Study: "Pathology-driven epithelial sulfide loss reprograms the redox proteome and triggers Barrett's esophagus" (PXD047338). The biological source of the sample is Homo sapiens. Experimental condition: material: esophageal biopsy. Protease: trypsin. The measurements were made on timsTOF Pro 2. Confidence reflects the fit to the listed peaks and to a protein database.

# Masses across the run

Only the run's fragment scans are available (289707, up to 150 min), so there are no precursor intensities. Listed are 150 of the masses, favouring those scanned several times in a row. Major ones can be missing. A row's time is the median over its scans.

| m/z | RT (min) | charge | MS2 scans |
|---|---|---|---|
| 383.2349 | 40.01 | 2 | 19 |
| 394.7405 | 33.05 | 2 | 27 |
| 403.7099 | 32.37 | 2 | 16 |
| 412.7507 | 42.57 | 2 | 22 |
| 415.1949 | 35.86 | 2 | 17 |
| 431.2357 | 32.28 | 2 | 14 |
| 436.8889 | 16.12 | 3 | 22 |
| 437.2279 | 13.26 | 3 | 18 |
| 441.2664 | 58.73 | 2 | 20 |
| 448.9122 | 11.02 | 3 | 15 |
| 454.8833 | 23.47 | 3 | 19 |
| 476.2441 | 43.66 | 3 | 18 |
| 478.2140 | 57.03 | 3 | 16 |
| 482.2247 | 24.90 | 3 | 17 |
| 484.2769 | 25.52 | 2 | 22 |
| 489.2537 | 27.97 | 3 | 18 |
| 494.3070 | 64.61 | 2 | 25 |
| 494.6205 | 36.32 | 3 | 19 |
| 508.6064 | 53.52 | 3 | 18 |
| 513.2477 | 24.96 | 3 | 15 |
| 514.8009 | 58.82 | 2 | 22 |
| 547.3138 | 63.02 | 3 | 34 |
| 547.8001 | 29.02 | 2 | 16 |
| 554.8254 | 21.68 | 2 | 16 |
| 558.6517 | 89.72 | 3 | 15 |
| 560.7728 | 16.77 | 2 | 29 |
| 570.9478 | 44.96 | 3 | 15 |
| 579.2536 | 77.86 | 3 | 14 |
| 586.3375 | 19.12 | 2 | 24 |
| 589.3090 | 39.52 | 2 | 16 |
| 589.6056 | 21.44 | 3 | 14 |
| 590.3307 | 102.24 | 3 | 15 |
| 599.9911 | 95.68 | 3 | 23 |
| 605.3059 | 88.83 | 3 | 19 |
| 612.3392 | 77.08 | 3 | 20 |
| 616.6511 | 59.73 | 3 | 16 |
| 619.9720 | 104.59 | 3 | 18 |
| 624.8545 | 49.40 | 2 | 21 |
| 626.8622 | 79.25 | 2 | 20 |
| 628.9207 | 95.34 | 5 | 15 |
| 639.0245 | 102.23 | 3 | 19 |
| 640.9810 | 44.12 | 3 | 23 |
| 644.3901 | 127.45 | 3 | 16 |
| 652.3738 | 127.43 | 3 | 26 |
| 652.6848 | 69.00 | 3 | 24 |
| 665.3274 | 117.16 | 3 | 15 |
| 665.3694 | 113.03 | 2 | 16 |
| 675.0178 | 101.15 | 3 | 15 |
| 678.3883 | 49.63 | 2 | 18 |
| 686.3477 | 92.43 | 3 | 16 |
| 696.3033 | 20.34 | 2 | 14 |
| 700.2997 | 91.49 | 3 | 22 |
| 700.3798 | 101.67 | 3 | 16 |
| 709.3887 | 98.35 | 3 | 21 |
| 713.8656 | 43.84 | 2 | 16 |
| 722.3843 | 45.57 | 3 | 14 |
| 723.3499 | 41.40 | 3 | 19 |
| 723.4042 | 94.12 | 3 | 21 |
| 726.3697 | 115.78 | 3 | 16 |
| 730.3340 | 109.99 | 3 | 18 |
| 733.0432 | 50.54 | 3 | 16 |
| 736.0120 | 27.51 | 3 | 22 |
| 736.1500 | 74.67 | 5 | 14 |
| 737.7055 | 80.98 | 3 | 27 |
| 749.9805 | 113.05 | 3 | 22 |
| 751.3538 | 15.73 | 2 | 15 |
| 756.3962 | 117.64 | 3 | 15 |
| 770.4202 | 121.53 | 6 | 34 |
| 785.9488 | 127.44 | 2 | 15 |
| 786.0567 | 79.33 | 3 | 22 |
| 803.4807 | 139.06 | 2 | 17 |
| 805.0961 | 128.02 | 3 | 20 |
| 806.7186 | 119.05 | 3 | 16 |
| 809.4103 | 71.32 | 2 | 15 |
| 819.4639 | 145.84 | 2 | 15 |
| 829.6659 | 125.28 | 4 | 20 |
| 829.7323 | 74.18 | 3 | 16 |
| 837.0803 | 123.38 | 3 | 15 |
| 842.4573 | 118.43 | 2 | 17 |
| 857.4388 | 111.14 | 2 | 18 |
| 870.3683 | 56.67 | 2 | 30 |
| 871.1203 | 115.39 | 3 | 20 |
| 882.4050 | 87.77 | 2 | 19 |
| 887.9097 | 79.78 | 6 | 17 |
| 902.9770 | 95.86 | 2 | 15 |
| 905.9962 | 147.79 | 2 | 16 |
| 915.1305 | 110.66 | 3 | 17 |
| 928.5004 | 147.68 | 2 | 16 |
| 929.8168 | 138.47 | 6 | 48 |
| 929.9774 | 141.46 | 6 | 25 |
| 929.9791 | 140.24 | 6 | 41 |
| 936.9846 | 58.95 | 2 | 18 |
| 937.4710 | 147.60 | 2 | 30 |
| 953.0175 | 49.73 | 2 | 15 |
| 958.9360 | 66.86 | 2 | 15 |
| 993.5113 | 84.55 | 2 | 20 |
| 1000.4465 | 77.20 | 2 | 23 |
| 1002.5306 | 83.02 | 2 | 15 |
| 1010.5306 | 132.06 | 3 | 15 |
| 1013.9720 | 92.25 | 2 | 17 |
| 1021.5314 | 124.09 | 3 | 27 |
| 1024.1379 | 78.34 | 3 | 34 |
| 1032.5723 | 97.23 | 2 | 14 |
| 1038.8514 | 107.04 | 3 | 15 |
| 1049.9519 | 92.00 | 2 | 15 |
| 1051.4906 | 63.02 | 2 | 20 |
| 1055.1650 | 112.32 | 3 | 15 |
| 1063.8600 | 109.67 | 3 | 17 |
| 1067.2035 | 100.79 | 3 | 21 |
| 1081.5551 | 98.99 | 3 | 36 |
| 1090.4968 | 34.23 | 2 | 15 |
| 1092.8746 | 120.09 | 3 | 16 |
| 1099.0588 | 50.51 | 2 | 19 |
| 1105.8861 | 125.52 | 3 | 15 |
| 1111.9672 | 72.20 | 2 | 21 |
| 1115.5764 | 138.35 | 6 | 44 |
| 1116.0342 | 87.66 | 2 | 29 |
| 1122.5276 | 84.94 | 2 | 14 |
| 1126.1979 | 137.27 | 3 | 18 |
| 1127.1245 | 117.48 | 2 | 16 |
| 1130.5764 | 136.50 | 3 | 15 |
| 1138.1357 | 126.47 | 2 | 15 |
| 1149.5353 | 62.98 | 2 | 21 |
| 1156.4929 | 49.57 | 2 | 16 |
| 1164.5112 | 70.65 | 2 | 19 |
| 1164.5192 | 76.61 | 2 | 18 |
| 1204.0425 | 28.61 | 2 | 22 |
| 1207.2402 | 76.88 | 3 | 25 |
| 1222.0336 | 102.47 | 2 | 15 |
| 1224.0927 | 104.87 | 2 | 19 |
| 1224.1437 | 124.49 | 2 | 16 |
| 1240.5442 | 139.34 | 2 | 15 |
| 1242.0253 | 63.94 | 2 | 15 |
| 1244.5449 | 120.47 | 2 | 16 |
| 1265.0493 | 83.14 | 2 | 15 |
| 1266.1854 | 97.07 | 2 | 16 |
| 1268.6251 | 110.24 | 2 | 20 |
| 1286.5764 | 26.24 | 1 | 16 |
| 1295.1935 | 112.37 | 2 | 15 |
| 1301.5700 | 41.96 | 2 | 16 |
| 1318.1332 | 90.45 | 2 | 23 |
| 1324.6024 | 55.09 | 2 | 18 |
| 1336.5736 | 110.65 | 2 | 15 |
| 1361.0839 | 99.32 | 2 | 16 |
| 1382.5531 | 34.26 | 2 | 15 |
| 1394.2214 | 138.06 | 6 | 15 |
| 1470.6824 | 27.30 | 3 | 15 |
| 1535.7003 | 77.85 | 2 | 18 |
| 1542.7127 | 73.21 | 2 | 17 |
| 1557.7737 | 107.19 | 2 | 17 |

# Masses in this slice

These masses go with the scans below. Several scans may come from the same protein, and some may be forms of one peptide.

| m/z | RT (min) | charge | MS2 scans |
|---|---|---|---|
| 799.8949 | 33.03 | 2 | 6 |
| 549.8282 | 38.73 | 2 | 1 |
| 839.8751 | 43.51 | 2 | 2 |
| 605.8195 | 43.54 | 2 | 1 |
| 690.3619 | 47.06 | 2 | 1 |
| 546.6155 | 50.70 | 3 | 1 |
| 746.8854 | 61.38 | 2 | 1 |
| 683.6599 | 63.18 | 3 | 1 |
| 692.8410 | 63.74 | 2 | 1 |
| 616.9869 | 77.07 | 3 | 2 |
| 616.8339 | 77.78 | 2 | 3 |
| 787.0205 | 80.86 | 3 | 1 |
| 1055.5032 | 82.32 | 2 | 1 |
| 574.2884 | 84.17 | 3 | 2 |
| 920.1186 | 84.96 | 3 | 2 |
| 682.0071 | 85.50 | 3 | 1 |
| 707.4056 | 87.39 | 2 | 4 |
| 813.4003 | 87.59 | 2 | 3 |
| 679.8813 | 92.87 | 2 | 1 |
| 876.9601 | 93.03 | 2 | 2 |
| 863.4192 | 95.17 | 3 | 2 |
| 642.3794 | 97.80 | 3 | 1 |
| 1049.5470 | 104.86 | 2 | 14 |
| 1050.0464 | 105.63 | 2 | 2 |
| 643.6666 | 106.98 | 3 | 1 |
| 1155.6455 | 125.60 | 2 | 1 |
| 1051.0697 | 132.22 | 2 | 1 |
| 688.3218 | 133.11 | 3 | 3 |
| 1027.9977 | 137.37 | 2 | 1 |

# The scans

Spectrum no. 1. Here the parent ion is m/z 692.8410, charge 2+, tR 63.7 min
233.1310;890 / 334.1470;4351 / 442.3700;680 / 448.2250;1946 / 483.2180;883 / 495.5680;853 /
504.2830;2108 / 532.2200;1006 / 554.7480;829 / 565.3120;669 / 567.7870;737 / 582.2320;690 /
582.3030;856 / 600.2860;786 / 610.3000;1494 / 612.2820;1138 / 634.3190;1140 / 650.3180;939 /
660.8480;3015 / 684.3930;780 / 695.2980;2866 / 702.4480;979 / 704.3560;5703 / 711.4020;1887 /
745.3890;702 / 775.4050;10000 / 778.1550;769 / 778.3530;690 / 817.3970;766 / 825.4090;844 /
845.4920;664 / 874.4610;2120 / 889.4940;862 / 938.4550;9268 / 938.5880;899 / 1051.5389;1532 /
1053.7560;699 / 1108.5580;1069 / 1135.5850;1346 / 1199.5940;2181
Peak identities: 504.2830 y4+, 704.3560 y6+ +AE, 775.4050 y7+ +A, 938.4550 y8+ +Y, 1051.5389 y9+ +L, 334.1470 b3+ +SVM[Oxidation], 610.3000 b5+ +LY, 711.4020 y7-CH4SO+, 874.4610 y8-CH4SO+, 660.8480 p-CH4SO++
Peptide: SVM[Oxidation]LYAAEM[Oxidation]IPK - probable

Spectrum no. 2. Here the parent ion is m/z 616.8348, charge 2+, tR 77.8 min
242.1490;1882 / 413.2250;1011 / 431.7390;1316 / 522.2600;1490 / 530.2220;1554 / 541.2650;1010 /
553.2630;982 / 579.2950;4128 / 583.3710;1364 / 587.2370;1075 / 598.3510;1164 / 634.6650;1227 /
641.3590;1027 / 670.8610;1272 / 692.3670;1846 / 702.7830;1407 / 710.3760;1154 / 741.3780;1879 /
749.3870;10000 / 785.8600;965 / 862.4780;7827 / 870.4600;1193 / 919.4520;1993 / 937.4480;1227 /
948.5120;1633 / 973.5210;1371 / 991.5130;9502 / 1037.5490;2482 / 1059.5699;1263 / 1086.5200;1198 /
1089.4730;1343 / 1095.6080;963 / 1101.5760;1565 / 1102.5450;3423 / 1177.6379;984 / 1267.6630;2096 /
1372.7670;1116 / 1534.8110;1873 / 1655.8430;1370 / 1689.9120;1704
Peak identities: 522.2600 y4+, 579.2950 y5+ +G, 692.3670 y6+ +L, 749.3870 y7+ +G, 862.4780 y8+ +I, 431.7390 y8++, 991.5130 y9+ +E, 242.1490 b2+ +LQ, 1101.5760 y10-H2O+, 1102.5450 y10-NH3+
Peptide: LQEIGLGAFER - secure

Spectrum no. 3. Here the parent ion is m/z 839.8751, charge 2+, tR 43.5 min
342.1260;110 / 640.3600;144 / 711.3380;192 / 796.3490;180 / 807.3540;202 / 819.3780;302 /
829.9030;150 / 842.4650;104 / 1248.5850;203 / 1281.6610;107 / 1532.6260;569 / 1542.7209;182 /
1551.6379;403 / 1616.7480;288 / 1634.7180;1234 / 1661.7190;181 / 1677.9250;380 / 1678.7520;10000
Peak identities: 640.3600 y6+, 1281.6610 y13+, 1532.6260 b15+, 1678.7520 p+
Peptide: S[Phospho]ETAPAETATPAPVEK - outside chance; else SETAPAETAT[Phospho]PAPVEK - outside chance; else SET[Phospho]APAETATPAPVEK - outside chance
The peaks do not settle the modification site.

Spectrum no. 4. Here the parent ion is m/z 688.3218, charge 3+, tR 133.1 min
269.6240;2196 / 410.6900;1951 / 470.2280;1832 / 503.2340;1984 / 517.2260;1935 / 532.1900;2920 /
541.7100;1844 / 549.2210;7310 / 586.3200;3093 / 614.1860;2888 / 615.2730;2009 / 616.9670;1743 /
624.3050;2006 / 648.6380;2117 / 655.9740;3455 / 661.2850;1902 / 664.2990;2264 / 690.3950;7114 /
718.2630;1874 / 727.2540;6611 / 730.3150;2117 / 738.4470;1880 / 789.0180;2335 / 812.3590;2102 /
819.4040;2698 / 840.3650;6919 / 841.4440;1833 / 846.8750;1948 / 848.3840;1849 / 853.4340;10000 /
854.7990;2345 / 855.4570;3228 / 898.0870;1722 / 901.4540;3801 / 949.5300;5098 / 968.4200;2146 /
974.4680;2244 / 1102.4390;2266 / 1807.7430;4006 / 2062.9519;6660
Peak identities: 690.3950 y6+, 853.4340 y7+ +Y, 901.4540 y15++, 614.1860 b5+, 727.2540 b6+ +I, 840.3650 b7+ +I, 968.4200 b8+ +Q, 586.3200 y5-NH3+, 812.3590 a7+
Peptide: NM[Oxidation]AEQIIQEIYSQIQSK and an aluminium ion in place of three protons (+23.958 Da), position not fixed by the fragments - uncertain

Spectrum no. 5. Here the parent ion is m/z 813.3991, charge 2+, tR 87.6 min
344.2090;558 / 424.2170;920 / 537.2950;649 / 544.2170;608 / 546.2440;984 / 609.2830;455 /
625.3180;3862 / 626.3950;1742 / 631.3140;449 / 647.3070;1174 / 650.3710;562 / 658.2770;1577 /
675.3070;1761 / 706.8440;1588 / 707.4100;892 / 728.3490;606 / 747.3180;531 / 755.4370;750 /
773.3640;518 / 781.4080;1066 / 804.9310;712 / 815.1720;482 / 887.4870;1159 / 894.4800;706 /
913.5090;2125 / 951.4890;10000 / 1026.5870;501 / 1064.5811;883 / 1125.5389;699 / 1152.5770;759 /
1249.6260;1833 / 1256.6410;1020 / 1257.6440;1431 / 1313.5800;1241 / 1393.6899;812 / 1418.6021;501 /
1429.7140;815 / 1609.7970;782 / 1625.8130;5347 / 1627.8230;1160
Peak identities: 894.4800 y7+, 951.4890 y8+ +G, 1064.5811 y9+ +L, 675.3070 b6+, 544.2170 b5-H2O+, 647.3070 a6+
Peptide: MDVSELGESARYLR - uncertain
Likely interfering peptide: TVGIDDLTGEPLIQR (2+, m/z 813.93): 626.3950 y5+, 755.4370 y6+, 913.5090 y8+, 1256.6410 y11+

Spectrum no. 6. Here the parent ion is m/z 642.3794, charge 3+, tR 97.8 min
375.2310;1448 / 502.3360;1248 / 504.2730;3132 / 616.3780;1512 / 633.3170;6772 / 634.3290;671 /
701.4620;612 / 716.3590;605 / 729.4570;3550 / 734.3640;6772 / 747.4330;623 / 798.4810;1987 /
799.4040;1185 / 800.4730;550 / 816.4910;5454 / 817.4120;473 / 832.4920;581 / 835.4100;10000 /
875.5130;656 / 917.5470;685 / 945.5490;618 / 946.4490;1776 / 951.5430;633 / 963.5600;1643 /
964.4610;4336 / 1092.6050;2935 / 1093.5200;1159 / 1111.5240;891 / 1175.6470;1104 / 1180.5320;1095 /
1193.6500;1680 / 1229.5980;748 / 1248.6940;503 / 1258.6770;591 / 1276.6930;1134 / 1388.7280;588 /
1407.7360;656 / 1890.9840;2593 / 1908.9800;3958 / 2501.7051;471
Peak identities: 875.5130 y8+, 951.5430 b9+, 616.3780 y6-H2O+, 729.4570 y7-H2O+
Peptide: VKVIAPVDEVQISILSSK - uncertain
Likely interfering peptide: KLFIGGLSFETTEESLR (3+, m/z 643.01): 502.3360 b4+, 633.3170 y5+, 734.3640 y6+, 835.4100 y7+, 963.5600 b9+, 964.4610 y8+, 1092.6050 b10+, 1111.5240 y9+, 1193.6500 b11+

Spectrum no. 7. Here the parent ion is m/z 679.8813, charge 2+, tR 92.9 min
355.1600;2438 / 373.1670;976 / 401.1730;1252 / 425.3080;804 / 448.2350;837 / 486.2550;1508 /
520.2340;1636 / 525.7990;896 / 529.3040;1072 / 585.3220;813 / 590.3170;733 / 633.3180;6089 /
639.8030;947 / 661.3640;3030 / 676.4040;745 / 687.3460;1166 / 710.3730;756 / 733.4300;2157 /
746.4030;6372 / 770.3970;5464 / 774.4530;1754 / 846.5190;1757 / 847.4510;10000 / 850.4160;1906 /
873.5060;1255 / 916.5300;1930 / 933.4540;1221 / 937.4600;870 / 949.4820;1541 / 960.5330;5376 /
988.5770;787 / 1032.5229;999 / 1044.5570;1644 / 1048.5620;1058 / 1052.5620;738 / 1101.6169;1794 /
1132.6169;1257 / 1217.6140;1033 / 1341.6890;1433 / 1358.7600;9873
Peak identities: 661.3640 y5+, 774.4530 y6+ +L, 873.5060 y7+ +V, 1101.6169 y9+ +DL, 373.1670 b3+ +KED, 486.2550 b4+ +L, 585.3220 b5+ +V, 355.1600 b3-H2O+, 1358.7600 p+
Peptide: KEDLVLPEFLR - secure
Likely interfering peptide: EGDVLTLLESER (2+, m/z 680.85): 520.2340 y4+, 633.3180 y5+, 746.4030 y6+, 847.4510 y7+, 960.5330 y8+

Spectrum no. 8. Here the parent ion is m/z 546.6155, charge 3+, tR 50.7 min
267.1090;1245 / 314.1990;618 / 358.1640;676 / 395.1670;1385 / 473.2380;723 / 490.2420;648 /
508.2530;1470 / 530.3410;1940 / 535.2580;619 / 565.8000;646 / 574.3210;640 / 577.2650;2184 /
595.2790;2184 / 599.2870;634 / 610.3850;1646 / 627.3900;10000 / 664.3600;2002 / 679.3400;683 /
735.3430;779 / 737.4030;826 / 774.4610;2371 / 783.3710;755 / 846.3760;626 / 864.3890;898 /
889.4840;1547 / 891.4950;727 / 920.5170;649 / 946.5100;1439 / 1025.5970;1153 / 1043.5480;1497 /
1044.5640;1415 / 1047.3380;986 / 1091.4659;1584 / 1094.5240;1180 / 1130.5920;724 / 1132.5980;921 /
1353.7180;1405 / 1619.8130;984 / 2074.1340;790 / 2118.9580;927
Peak identities: 530.3410 y4+, 627.3900 y5+ +P, 314.1990 y5++, 774.4610 y6+ +F, 889.4840 y7+ +D, 946.5100 y8+ +G, 1043.5480 y9+ +P, 1130.5920 y10+ +S, 565.8000 y10++, 267.1090 b2+ +EH, 395.1670 b3+ +Q, 508.2530 b4+ +I, 595.2790 b5+ +S, 864.3890 b8+ +PGD, 1353.7180 y12-H2O+, 490.2420 b4-H2O+, 577.2650 b5-H2O+, 846.3760 b8-H2O+, 1091.4659 b10-NH3+
Peptide: EHQISPGDFPNLKR - secure

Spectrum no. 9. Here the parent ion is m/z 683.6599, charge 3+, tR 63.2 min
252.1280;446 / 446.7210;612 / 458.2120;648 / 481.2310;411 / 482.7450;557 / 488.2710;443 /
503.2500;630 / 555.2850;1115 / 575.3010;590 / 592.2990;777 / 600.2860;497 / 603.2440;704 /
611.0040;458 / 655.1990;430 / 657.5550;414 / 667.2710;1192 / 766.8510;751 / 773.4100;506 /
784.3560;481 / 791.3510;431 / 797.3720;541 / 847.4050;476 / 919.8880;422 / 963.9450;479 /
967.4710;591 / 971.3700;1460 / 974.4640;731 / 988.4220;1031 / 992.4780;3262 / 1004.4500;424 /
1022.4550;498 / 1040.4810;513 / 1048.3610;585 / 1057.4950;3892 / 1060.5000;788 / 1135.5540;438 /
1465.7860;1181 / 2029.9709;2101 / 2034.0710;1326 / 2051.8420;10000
Peak identities: 555.2850 y5+, 1057.4950 y9+, 992.4780 b9+, 1040.4810 y9-NH3+, 667.2710 b6-H2O+, 974.4640 b9-H2O+
Peptide: EGPHYTPPIPNYQPPEGR - uncertain

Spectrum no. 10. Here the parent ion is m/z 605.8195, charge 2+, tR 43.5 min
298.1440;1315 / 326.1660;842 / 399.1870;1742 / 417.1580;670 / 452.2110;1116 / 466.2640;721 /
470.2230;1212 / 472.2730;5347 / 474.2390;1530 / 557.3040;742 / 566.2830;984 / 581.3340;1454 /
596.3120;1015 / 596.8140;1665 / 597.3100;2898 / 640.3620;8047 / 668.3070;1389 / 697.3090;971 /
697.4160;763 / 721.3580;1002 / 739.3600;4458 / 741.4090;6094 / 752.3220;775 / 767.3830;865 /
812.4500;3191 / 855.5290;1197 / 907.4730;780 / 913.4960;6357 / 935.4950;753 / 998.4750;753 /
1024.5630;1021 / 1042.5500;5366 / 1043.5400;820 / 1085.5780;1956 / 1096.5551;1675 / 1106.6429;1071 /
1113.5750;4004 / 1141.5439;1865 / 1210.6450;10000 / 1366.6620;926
Peak identities: 472.2730 y4+, 640.3620 y6+ +PA, 741.4090 y7+ +T, 812.4500 y8+ +A, 913.4960 y9+ +T, 1042.5500 y10+ +E, 1113.5750 y11+ +A, 557.3040 y11++, 298.1440 b3+ +PAE, 399.1870 b4+ +T, 470.2230 b5+ +A, 739.3600 b8+ +TPA, 935.4950 b10+ +PV, 1096.5551 y11-NH3+, 452.2110 b5-H2O+, 721.3580 b8-H2O+, 596.8140 p-H2O++, 597.3100 p-NH3++
Peptide: PAETATPAPVEK - secure

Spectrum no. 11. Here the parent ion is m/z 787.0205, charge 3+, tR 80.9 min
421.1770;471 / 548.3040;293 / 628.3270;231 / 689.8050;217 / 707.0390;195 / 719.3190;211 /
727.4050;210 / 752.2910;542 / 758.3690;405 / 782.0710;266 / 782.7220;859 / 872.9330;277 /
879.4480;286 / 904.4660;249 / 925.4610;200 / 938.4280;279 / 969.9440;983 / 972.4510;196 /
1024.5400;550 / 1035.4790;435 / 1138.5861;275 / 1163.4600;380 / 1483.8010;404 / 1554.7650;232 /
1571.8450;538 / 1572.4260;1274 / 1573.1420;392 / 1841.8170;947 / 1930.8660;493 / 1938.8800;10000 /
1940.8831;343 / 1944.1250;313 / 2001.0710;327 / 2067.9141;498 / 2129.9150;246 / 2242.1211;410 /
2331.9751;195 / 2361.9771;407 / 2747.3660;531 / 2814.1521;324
Peak identities: 1841.8170 y15+, 1938.8800 y16+ +P, 969.9440 y16++, 2067.9141 y17+ +E, 421.1770 b4+
Peptide: SGFEPPGDIEFEDYTQPM[Oxidation]KR - uncertain

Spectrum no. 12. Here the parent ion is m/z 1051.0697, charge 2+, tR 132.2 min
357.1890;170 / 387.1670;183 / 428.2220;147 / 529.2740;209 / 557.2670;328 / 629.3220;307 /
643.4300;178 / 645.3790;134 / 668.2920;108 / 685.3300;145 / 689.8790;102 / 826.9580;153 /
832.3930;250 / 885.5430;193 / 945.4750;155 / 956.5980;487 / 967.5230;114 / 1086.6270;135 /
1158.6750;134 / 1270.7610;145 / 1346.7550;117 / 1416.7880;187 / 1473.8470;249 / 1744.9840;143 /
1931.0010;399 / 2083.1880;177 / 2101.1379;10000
Peak identities: 643.4300 y5+, 885.5430 y7+ +EL, 956.5980 y8+ +A, 1416.7880 y12+, 1473.8470 y13+ +G, 1744.9840 y16+ +AEA, 1931.0010 y17+ +W, 357.1890 b3+ +AVW, 428.2220 b4+ +A, 557.2670 b5+ +E, 685.3300 b7+ +AG, 832.3930 b8+ +F, 945.4750 b9+ +L, 529.2740 a5+, 2101.1379 p+
Peptide: AVWAEAGFLAEAELLNLRK - secure

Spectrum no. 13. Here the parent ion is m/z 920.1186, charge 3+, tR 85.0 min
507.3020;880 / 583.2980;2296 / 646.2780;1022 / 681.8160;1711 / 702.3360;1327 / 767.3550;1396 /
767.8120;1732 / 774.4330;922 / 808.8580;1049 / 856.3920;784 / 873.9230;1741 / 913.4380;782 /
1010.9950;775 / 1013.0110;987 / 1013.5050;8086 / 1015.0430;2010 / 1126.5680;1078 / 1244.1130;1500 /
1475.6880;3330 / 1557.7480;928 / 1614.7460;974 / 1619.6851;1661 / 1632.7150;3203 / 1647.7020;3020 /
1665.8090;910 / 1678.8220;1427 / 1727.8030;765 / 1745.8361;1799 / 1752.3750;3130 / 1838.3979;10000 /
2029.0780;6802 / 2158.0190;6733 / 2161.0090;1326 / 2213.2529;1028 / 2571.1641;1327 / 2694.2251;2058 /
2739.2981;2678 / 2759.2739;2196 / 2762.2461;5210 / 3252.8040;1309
Peak identities: 702.3360 y6+, 1013.5050 y9+ +PTI, 873.9230 y16++, 1244.1130 y22++, 583.2980 b6+, 767.3550 b14++, 1745.8361 b16+ +VL, 1557.7480 y14-NH3+, 2158.0190 y19-H2O+, 1614.7460 b15-H2O+, 1727.8030 b16-H2O+, 913.4380 b17-NH3++
Peptide: VATPVDWKDGDSVM[Dioxidation]VLPTIPEEEAK - outside chance; else VATPVDW[Dioxidation]KDGDSVMVLPTIPEEEAK - outside chance
The peaks do not settle the modification site.

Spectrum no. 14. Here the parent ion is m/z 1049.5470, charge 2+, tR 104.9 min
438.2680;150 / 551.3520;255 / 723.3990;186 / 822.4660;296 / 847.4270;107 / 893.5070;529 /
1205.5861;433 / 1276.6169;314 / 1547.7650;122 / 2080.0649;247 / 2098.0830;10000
Peak identities: 847.4270 y8+, 1205.5861 y11+ +PNF, 1276.6169 y12+ +A, 438.2680 b5+, 551.3520 b6+ +L, 723.3990 b8+ +GD, 822.4660 b9+ +V, 893.5070 b10+ +A, 2098.0830 p+
Peptide: PGGLLLGDVAPNFEANTTVGR - probable

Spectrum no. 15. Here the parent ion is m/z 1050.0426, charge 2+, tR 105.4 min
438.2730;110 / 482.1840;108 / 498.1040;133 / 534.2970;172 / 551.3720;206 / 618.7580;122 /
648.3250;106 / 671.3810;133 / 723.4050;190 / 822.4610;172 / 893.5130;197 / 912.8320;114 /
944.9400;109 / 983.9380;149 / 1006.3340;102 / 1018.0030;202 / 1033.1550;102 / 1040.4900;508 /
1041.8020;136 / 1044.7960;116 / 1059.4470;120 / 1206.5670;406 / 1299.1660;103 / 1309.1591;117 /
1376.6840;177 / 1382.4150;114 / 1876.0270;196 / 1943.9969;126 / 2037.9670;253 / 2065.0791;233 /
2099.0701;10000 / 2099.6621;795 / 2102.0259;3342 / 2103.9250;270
Peak identities: 648.3250 y6+, 1206.5670 y11+, 1376.6840 y13+ +VA, 438.2730 b5+, 723.4050 b8+ +LGD, 822.4610 b9+ +V, 893.5130 b10+ +A, 2099.0701 p+
Peptide: PGGLLLGDVAPNFEAN[Deamidated]TTVGR - outside chance; else PGGLLLGDVAPN[Deamidated]FEANTTVGR - outside chance
The peaks do not settle the modification site.

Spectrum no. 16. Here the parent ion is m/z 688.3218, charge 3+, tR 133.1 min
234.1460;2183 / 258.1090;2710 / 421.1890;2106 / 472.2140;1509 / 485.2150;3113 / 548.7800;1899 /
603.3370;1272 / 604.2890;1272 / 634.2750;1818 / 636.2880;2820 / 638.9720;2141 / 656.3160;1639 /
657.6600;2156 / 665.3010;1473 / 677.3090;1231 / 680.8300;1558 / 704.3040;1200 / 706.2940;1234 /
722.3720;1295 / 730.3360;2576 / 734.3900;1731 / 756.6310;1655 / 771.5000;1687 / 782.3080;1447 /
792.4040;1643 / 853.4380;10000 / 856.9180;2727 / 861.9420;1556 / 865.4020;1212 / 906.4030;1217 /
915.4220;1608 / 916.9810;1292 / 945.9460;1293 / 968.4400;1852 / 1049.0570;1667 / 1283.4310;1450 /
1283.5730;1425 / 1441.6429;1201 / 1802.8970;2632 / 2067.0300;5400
Peak identities: no ion series assigned
Peptide: not identified

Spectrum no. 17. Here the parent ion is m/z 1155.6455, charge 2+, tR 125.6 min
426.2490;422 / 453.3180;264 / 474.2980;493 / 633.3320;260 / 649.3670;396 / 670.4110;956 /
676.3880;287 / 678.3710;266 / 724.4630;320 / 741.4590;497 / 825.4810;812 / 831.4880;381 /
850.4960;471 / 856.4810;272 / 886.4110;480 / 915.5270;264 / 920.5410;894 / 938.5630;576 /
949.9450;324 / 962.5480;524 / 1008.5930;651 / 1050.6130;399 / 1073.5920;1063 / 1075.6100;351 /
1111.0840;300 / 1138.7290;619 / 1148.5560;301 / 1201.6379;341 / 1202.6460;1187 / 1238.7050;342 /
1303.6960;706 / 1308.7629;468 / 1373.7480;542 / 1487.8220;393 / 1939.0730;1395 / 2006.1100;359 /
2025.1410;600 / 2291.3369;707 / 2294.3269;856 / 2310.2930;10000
Peak identities: 474.2980 y4+, 741.4590 y7+ +APV, 915.5270 y9+ +SS, 1073.5920 y11+ +AS, 1201.6379 y12+ +Q, 1373.7480 y14+ +AT, 2025.1410 y20+, 1008.5930 b10+, 1308.7629 b13+ +TQA, 678.3710 y14-H2O++, 920.5410 b9-NH3+, 2310.2930 p+
Peptide: ALTSPLQLLATQASSSAPVVVTR - probable

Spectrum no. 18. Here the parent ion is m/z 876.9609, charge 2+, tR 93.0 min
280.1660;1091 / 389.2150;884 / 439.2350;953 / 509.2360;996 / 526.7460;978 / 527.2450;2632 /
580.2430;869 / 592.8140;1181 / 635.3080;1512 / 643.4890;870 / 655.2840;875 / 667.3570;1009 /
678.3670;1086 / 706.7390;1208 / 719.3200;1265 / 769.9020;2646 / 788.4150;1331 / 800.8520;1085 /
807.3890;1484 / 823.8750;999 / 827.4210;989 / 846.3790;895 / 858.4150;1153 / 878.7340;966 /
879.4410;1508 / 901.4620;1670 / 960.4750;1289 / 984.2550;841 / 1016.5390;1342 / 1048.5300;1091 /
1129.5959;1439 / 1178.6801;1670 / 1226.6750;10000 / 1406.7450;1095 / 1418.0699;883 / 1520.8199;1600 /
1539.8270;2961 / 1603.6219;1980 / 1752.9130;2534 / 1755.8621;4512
Peak identities: 788.4150 y7+, 1016.5390 y9+ +DL, 1129.5959 y10+ +I, 1226.6750 y11+ +P, 769.9020 y14++ +PSQ, 827.4210 y15++ +D, 527.2450 b5+, 1406.7450 b13+, 1520.8199 y14-H2O+, 509.2360 b5-H2O+, 1048.5300 b10-H2O+, 1752.9130 p+
Peptide: VDPSQPIDLTQLVN[Deamidated]GR - uncertain

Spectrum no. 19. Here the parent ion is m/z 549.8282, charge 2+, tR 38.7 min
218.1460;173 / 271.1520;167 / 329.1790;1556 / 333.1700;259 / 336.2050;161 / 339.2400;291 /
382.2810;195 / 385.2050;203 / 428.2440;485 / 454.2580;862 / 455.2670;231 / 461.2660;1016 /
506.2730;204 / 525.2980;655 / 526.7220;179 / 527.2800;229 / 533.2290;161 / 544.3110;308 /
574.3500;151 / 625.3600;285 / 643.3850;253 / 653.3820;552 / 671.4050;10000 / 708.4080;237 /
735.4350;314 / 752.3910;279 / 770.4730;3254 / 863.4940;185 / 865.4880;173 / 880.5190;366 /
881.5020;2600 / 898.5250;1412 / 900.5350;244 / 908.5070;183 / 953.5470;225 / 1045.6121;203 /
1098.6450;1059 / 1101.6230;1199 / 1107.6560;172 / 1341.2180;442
Peak identities: no ion series assigned
Peptide: unidentified

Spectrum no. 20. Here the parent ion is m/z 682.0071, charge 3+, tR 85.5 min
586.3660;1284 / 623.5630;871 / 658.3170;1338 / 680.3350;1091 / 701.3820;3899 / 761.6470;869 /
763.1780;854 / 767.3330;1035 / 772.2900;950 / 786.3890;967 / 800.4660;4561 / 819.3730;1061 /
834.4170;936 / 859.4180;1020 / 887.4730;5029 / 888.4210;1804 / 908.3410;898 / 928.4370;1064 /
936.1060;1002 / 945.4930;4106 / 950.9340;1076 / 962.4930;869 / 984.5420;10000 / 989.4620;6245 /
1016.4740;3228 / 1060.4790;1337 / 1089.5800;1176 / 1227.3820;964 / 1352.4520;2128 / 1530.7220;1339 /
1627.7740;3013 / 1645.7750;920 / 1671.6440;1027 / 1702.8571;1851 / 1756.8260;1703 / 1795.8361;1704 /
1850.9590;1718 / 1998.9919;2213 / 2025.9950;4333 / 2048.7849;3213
Peak identities: 586.3660 y5+, 701.3820 y6+ +D, 800.4660 y7+ +V, 984.5420 y9+ +PS, 1645.7750 y15+, 989.4620 b9+, 1060.4790 b10+ +A, 1756.8260 b17+, 1530.7220 y14-H2O+, 1627.7740 y15-H2O+
Peptide: ILATPPQEDAPSVDIANIR, carrying an aluminium ion in place of three protons (+23.958 Da) at an undetermined site - uncertain

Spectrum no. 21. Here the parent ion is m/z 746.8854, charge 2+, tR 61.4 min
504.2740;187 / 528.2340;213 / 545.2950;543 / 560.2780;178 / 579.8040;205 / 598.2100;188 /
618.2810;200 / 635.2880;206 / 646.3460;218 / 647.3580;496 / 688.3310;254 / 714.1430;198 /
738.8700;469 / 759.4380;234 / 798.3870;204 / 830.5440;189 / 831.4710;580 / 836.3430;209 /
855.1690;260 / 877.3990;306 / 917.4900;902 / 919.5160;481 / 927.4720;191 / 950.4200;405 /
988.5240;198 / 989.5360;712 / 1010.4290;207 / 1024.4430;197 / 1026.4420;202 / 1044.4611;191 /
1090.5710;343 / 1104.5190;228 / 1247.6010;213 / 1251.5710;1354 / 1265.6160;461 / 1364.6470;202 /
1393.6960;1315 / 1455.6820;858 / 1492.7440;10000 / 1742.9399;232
Peak identities: 1104.5190 y10+, 1251.5710 y11+ +F, 1364.6470 y12+ +I, 504.2740 b4+, 1247.6010 b11+, 1492.7440 p+
Peptide: KIFDIDEAEEGVK - probable

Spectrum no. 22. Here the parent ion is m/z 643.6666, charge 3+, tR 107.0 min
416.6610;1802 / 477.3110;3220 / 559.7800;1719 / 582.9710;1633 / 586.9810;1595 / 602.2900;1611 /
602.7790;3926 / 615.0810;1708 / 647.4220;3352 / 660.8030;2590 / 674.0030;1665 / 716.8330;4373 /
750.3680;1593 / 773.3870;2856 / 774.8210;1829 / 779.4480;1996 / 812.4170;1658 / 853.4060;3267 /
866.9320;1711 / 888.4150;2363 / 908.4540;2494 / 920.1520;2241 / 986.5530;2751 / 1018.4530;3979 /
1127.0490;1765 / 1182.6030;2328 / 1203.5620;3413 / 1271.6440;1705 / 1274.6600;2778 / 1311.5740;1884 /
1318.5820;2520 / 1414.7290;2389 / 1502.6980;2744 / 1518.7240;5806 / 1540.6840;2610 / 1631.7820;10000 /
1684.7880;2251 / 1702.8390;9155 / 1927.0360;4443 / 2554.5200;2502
Peak identities: 773.3870 y6+, 888.4150 y7+ +D, 1203.5620 y10+ +SVE, 602.2900 y10++, 1318.5820 y11+ +D, 1518.7240 y13+ +SI, 1631.7820 y14+ +L, 1702.8390 y15+ +A, 908.4540 y16++ +I, 1684.7880 y15-H2O+
Peptide: LIALSIDSVEDHLAW[Dioxidation]SK - favoured

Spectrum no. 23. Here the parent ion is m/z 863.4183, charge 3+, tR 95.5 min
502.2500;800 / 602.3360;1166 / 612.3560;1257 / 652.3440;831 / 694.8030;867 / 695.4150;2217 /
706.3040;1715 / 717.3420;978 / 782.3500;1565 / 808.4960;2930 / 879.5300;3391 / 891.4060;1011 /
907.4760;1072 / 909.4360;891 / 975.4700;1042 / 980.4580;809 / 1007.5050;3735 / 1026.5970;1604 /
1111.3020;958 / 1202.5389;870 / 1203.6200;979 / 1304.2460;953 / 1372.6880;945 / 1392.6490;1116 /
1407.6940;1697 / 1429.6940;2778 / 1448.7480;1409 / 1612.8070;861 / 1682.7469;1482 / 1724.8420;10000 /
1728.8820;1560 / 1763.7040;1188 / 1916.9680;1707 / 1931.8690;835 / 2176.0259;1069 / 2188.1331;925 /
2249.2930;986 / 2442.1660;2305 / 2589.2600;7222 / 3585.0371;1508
Peak identities: 695.4150 y6+, 808.4960 y7+ +L, 879.5300 y8+ +A, 1026.5970 y9+ +F, 909.4360 y16++, 2176.0259 y19+ +DKD, 1202.5389 y21++ +DI, 2442.1660 b22+, 1763.7040 b16-NH3+
Peptide: LADIDKDGM[Oxidation]LDDDEFALANHLIK - probable

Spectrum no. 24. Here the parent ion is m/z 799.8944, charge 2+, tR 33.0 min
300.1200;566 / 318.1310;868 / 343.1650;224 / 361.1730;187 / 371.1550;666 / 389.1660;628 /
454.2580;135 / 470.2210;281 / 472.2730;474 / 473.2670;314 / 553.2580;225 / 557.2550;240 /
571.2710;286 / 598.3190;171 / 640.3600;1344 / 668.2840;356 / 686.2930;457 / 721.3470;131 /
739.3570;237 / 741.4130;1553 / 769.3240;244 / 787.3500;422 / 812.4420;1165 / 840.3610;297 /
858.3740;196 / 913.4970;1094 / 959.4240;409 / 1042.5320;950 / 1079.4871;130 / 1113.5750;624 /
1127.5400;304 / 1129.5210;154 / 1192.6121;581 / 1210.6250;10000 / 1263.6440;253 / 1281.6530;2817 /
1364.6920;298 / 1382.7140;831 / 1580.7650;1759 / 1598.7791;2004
Compared with scan 10, the neutral mass is about 388.15 Da heavier. The peaks in common include that scan's y4+, y6+, y7+, y8+, y9+, y10+ and y11+. Moved by the same mass: that scan's b3+ to 686.2930 (b7+ here), b4+ to 787.3500 (b8+ here), b5+ to 858.3740 (b9+ here).
Peak identities: 472.2730 y4+, 640.3600 y6+ +PA, 741.4130 y7+ +T, 812.4420 y8+ +A, 913.4970 y9+ +T, 1042.5320 y10+ +E, 1113.5750 y11+ +A, 1210.6250 y12+ +P, 1281.6530 y13+ +A, 1382.7140 y14+ +T, 318.1310 b3+ +SET, 389.1660 b4+ +A, 557.2550 b6+ +PA, 686.2930 b7+ +E, 787.3500 b8+ +T, 858.3740 b9+ +A, 959.4240 b10+ +T, 1127.5400 b12+ +PA, 454.2580 y4-H2O+, 1192.6121 y12-H2O+, 1263.6440 y13-H2O+, 1364.6920 y14-H2O+, 300.1200 b3-H2O+, 371.1550 b4-H2O+, 668.2840 b7-H2O+, 769.3240 b8-H2O+, 840.3610 b9-H2O+, 361.1730 a4+, 1598.7791 p+, 470.2210 int. PAETA, 571.2710 int. PAETAT
Peptide: SETAPAETATPAPVEK - secure

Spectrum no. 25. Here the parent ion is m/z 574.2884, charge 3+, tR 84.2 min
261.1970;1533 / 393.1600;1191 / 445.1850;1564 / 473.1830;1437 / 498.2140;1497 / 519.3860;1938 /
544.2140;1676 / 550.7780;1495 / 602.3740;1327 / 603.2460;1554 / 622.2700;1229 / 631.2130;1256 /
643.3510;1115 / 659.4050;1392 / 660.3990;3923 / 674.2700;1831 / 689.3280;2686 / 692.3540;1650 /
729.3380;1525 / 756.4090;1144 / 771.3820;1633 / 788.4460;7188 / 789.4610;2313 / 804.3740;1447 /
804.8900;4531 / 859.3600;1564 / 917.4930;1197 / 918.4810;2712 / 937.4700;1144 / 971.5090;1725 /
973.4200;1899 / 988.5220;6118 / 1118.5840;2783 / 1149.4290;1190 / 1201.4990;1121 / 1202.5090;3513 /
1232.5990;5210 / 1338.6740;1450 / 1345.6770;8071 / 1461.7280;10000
Peak identities: 659.4050 y6+, 788.4460 y7+ +E, 917.4930 y8+ +E, 988.5220 y9+ +A, 1232.5990 y11+ +DE, 1345.6770 y12+ +I, 804.3740 b7+, 550.7780 y10-NH3++, 473.1830 int. DIDE
Peptide: IFDIDEAEEGVKDLK - probable

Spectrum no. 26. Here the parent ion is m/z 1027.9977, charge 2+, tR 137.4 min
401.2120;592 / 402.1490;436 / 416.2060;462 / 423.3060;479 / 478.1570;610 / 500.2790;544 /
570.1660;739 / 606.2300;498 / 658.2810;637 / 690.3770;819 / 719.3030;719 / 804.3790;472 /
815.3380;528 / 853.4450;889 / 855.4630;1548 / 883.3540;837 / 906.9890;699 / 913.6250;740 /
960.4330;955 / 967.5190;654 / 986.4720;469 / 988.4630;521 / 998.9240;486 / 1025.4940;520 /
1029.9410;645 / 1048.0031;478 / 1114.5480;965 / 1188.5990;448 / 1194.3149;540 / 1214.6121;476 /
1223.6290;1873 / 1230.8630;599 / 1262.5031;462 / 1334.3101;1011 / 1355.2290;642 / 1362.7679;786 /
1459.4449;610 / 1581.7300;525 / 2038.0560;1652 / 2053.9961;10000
Peak identities: 690.3770 y6+, 853.4450 y7+ +Y, 1223.6290 y10+ +QEI, 478.1570 b4+, 606.2300 b5+ +Q, 719.3030 b6+ +I, 960.4330 b8+ +IQ
Peptide: NM[Dioxidation]AEQIIQEIYSQIQSK - outside chance

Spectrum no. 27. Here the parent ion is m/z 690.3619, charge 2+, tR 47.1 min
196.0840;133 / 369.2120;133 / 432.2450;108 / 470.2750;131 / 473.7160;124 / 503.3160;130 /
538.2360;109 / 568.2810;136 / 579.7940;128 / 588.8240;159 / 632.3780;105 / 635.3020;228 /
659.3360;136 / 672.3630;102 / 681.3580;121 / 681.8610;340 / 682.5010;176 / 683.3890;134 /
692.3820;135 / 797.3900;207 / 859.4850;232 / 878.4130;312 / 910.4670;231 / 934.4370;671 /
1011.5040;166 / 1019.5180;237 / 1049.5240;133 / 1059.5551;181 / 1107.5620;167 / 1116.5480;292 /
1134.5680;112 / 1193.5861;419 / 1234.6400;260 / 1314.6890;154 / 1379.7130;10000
Peak identities: 503.3160 y5+, 859.4850 y8+ +NLE, 635.3020 b5+, 934.4370 b8+ +LEG, 1134.5680 b10+ +IS, 1116.5480 b10-H2O+, 681.3580 p-H2O++, 681.8610 p-NH3++
Peptide: RSNYNLEGISVK - probable

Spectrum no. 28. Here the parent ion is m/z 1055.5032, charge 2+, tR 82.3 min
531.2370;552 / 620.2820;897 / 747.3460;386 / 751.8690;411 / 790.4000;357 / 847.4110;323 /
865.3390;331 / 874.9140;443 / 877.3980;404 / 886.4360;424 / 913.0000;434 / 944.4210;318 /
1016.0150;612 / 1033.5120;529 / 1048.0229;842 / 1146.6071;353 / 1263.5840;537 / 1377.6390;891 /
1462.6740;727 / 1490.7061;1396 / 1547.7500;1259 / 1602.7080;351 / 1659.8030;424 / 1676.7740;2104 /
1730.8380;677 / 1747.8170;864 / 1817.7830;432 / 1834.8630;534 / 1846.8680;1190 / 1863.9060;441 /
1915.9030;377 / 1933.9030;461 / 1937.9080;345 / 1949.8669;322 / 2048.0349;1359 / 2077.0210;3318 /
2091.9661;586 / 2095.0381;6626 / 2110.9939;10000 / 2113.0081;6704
Peak identities: 620.2820 y7+, 790.4000 y9+ +GI, 847.4110 y10+ +G, 1263.5840 b10+, 1377.6390 b12+ +GG, 1490.7061 b13+ +I, 1547.7500 b14+ +G, 1676.7740 b15+ +E, 1747.8170 b16+ +A, 1846.8680 b17+ +V, 1933.9030 b18+ +S, 1915.9030 b18-H2O+
Peptide: ILTVEDHYYEGGIGEAVSSA - probable

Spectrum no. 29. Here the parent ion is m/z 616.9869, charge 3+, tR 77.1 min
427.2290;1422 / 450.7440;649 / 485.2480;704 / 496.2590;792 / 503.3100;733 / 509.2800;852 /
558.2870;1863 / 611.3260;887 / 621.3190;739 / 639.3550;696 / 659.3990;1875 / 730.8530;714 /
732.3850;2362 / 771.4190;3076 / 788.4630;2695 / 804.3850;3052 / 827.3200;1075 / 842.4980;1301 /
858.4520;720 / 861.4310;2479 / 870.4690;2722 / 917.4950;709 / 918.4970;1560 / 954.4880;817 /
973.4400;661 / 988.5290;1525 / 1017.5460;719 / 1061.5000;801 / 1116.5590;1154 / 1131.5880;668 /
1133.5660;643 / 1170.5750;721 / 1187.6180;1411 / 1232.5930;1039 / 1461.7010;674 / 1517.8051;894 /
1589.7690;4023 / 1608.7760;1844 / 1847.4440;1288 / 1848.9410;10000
Compared with scan 25, the neutral mass is about 128.10 Da heavier. Shared peaks include scan 25's y6+, y7+, y8+, y9+ and y11+.
Peak identities: 503.3100 y4+, 659.3990 y6+ +GV, 788.4630 y7+ +E, 917.4950 y8+ +E, 988.5290 y9+ +A, 1232.5930 y11+ +DE, 730.8530 y13++ +DI, 804.3850 y14++ +F, 732.3850 b6+, 861.4310 b7+ +E, 1061.5000 b9+ +AE, 1589.7690 b14+, 771.4190 y7-NH3+, 450.7440 y8-NH3++, 611.3260 p-NH3+++, 1848.9410 p+
Peptide: KIFDIDEAEEGVKDLK - secure

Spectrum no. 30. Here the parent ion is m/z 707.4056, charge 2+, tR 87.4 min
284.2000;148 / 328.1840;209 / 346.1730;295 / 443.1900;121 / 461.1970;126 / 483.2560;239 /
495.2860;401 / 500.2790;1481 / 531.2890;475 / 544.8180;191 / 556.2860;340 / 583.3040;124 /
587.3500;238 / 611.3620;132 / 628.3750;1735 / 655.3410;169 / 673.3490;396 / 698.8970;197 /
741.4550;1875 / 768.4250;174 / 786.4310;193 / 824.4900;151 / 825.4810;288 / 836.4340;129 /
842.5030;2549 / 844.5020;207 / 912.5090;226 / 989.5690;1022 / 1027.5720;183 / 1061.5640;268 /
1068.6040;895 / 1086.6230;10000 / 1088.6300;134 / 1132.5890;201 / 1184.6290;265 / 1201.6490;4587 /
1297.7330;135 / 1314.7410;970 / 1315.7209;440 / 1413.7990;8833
Peak identities: 500.2790 y4+, 628.3750 y5+ +K, 741.4550 y6+ +I, 842.5030 y7+ +T, 989.5690 y8+ +F, 495.2860 y8++, 1086.6230 y9+ +P, 1201.6490 y10+ +D, 1314.7410 y11+ +L, 328.1840 b3+ +VLD, 673.3490 b6+ +PFT, 786.4310 b7+ +I, 483.2560 y4-NH3+, 824.4900 y7-H2O+, 825.4810 y7-NH3+, 1068.6040 y9-H2O+, 1184.6290 y10-NH3+, 655.3410 b6-H2O+, 768.4250 b7-H2O+, 1413.7990 p+, 346.1730 int. PFT, 461.1970 int. DPFT, 587.3500 int. PFTIK
Peptide: VLDPFTIKPLDR - secure

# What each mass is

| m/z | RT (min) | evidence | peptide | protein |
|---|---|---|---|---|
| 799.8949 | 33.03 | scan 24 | SETAPAETATPAPVEK | H1-5 |
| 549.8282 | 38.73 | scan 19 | not assigned | - |
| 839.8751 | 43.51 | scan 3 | S[Phospho]ETAPAETATPAPVEK (only a guess) | H1-5, if the peptide is right |
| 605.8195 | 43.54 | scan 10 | PAETATPAPVEK | H1-5 |
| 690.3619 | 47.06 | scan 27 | RSNYNLEGISVK | EML3 |
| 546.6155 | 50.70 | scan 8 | EHQISPGDFPNLKR | EHD3 |
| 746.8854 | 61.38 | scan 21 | KIFDIDEAEEGVK | EIF2S2 |
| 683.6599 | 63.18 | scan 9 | EGPHYTPPIPNYQPPEGR (uncertain) | MRPL40, if the peptide is right |
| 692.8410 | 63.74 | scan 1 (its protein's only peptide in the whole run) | SVM[Oxidation]LYAAEM[Oxidation]IPK | SRP19 (rests on one peptide) |
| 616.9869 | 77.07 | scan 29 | KIFDIDEAEEGVKDLK | EIF2S2 |
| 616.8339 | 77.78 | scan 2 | LQEIGLGAFER | EML3 |
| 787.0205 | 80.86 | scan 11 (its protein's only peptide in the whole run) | SGFEPPGDIEFEDYTQPM[Oxidation]KR (uncertain) | FNBP1, if the peptide is right (rests on one peptide) |
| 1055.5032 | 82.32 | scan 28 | ILTVEDHYYEGGIGEAVSSA | TKT |
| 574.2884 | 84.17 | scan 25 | IFDIDEAEEGVKDLK | EIF2S2 |
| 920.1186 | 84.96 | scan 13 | VATPVDWKDGDSVM[Dioxidation]VLPTIPEEEAK (only a guess) | PRDX6, if the peptide is right |
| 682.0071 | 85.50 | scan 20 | ILATPPQEDAPSVDIANIR and an aluminium ion in place of three protons (+23.958 Da), position not fixed by the fragments (only a guess) | TKT, if the peptide is right |
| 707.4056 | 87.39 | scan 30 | VLDPFTIKPLDR | TKT |
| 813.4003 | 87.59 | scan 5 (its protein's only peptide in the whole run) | MDVSELGESARYLR (uncertain) | MYH7B, if the peptide is right (rests on one peptide) |
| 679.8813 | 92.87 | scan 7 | KEDLVLPEFLR | RGS12 |
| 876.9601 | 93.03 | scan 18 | VDPSQPIDLTQLVN[Deamidated]GR (only a guess) | MRPL15, if the peptide is right |
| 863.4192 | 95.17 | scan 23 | LADIDKDGM[Oxidation]LDDDEFALANHLIK | EHD3 |
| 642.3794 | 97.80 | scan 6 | VKVIAPVDEVQISILSSK (uncertain) | PECAM1, if the peptide is right |
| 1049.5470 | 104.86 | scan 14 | PGGLLLGDVAPNFEANTTVGR | PRDX6 |
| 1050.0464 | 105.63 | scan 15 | PGGLLLGDVAPNFEAN[Deamidated]TTVGR (only a guess) | PRDX6, if the peptide is right |
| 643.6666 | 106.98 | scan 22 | LIALSIDSVEDHLAW[Dioxidation]SK (uncertain) | PRDX6, if the peptide is right |
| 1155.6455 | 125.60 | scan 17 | ALTSPLQLLATQASSSAPVVVTR | FOXK1 |
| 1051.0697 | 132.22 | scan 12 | AVWAEAGFLAEAELLNLRK | TKT |
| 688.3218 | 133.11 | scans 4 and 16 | NM[Oxidation]AEQIIQEIYSQIQSK with an aluminium ion in place of three protons (+23.958 Da) (unlocalised) (only a guess) | TKT, if the peptide is right |
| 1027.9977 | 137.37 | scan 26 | NM[Dioxidation]AEQIIQEIYSQIQSK (only a guess) | TKT, if the peptide is right |

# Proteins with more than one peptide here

- Scans 2 and 27: 2 peptides of Echinoderm microtubule-associated protein-like 3 (EML3, Q32P44). These scans cover residues 206-217 and 350-360 of its 896 residues.
- Scans 8 and 23: 2 peptides of EH domain-containing protein 3 (EHD3, Q9NZN3). These scans cover residues 345-358 and 487-509 of its 535 residues.
- Scans 10 and 24: 2 peptides of Histone H1.5 (H1-5, P16401). These scans cover residues 2-17 of its 226 residues. Scan 3 may belong here too.
- Scans 12, 28 and 30: 3 peptides of Transketolase (TKT, P29401). These scans cover residues 84-102, 531-542 and 556-575 of its 623 residues. Scans 4, 20 and 26 may belong here too.
- Scans 21, 25 and 29: 3 peptides of Eukaryotic translation initiation factor 2 subunit 2 (EIF2S2, P20042). These scans cover residues 87-102 of its 333 residues.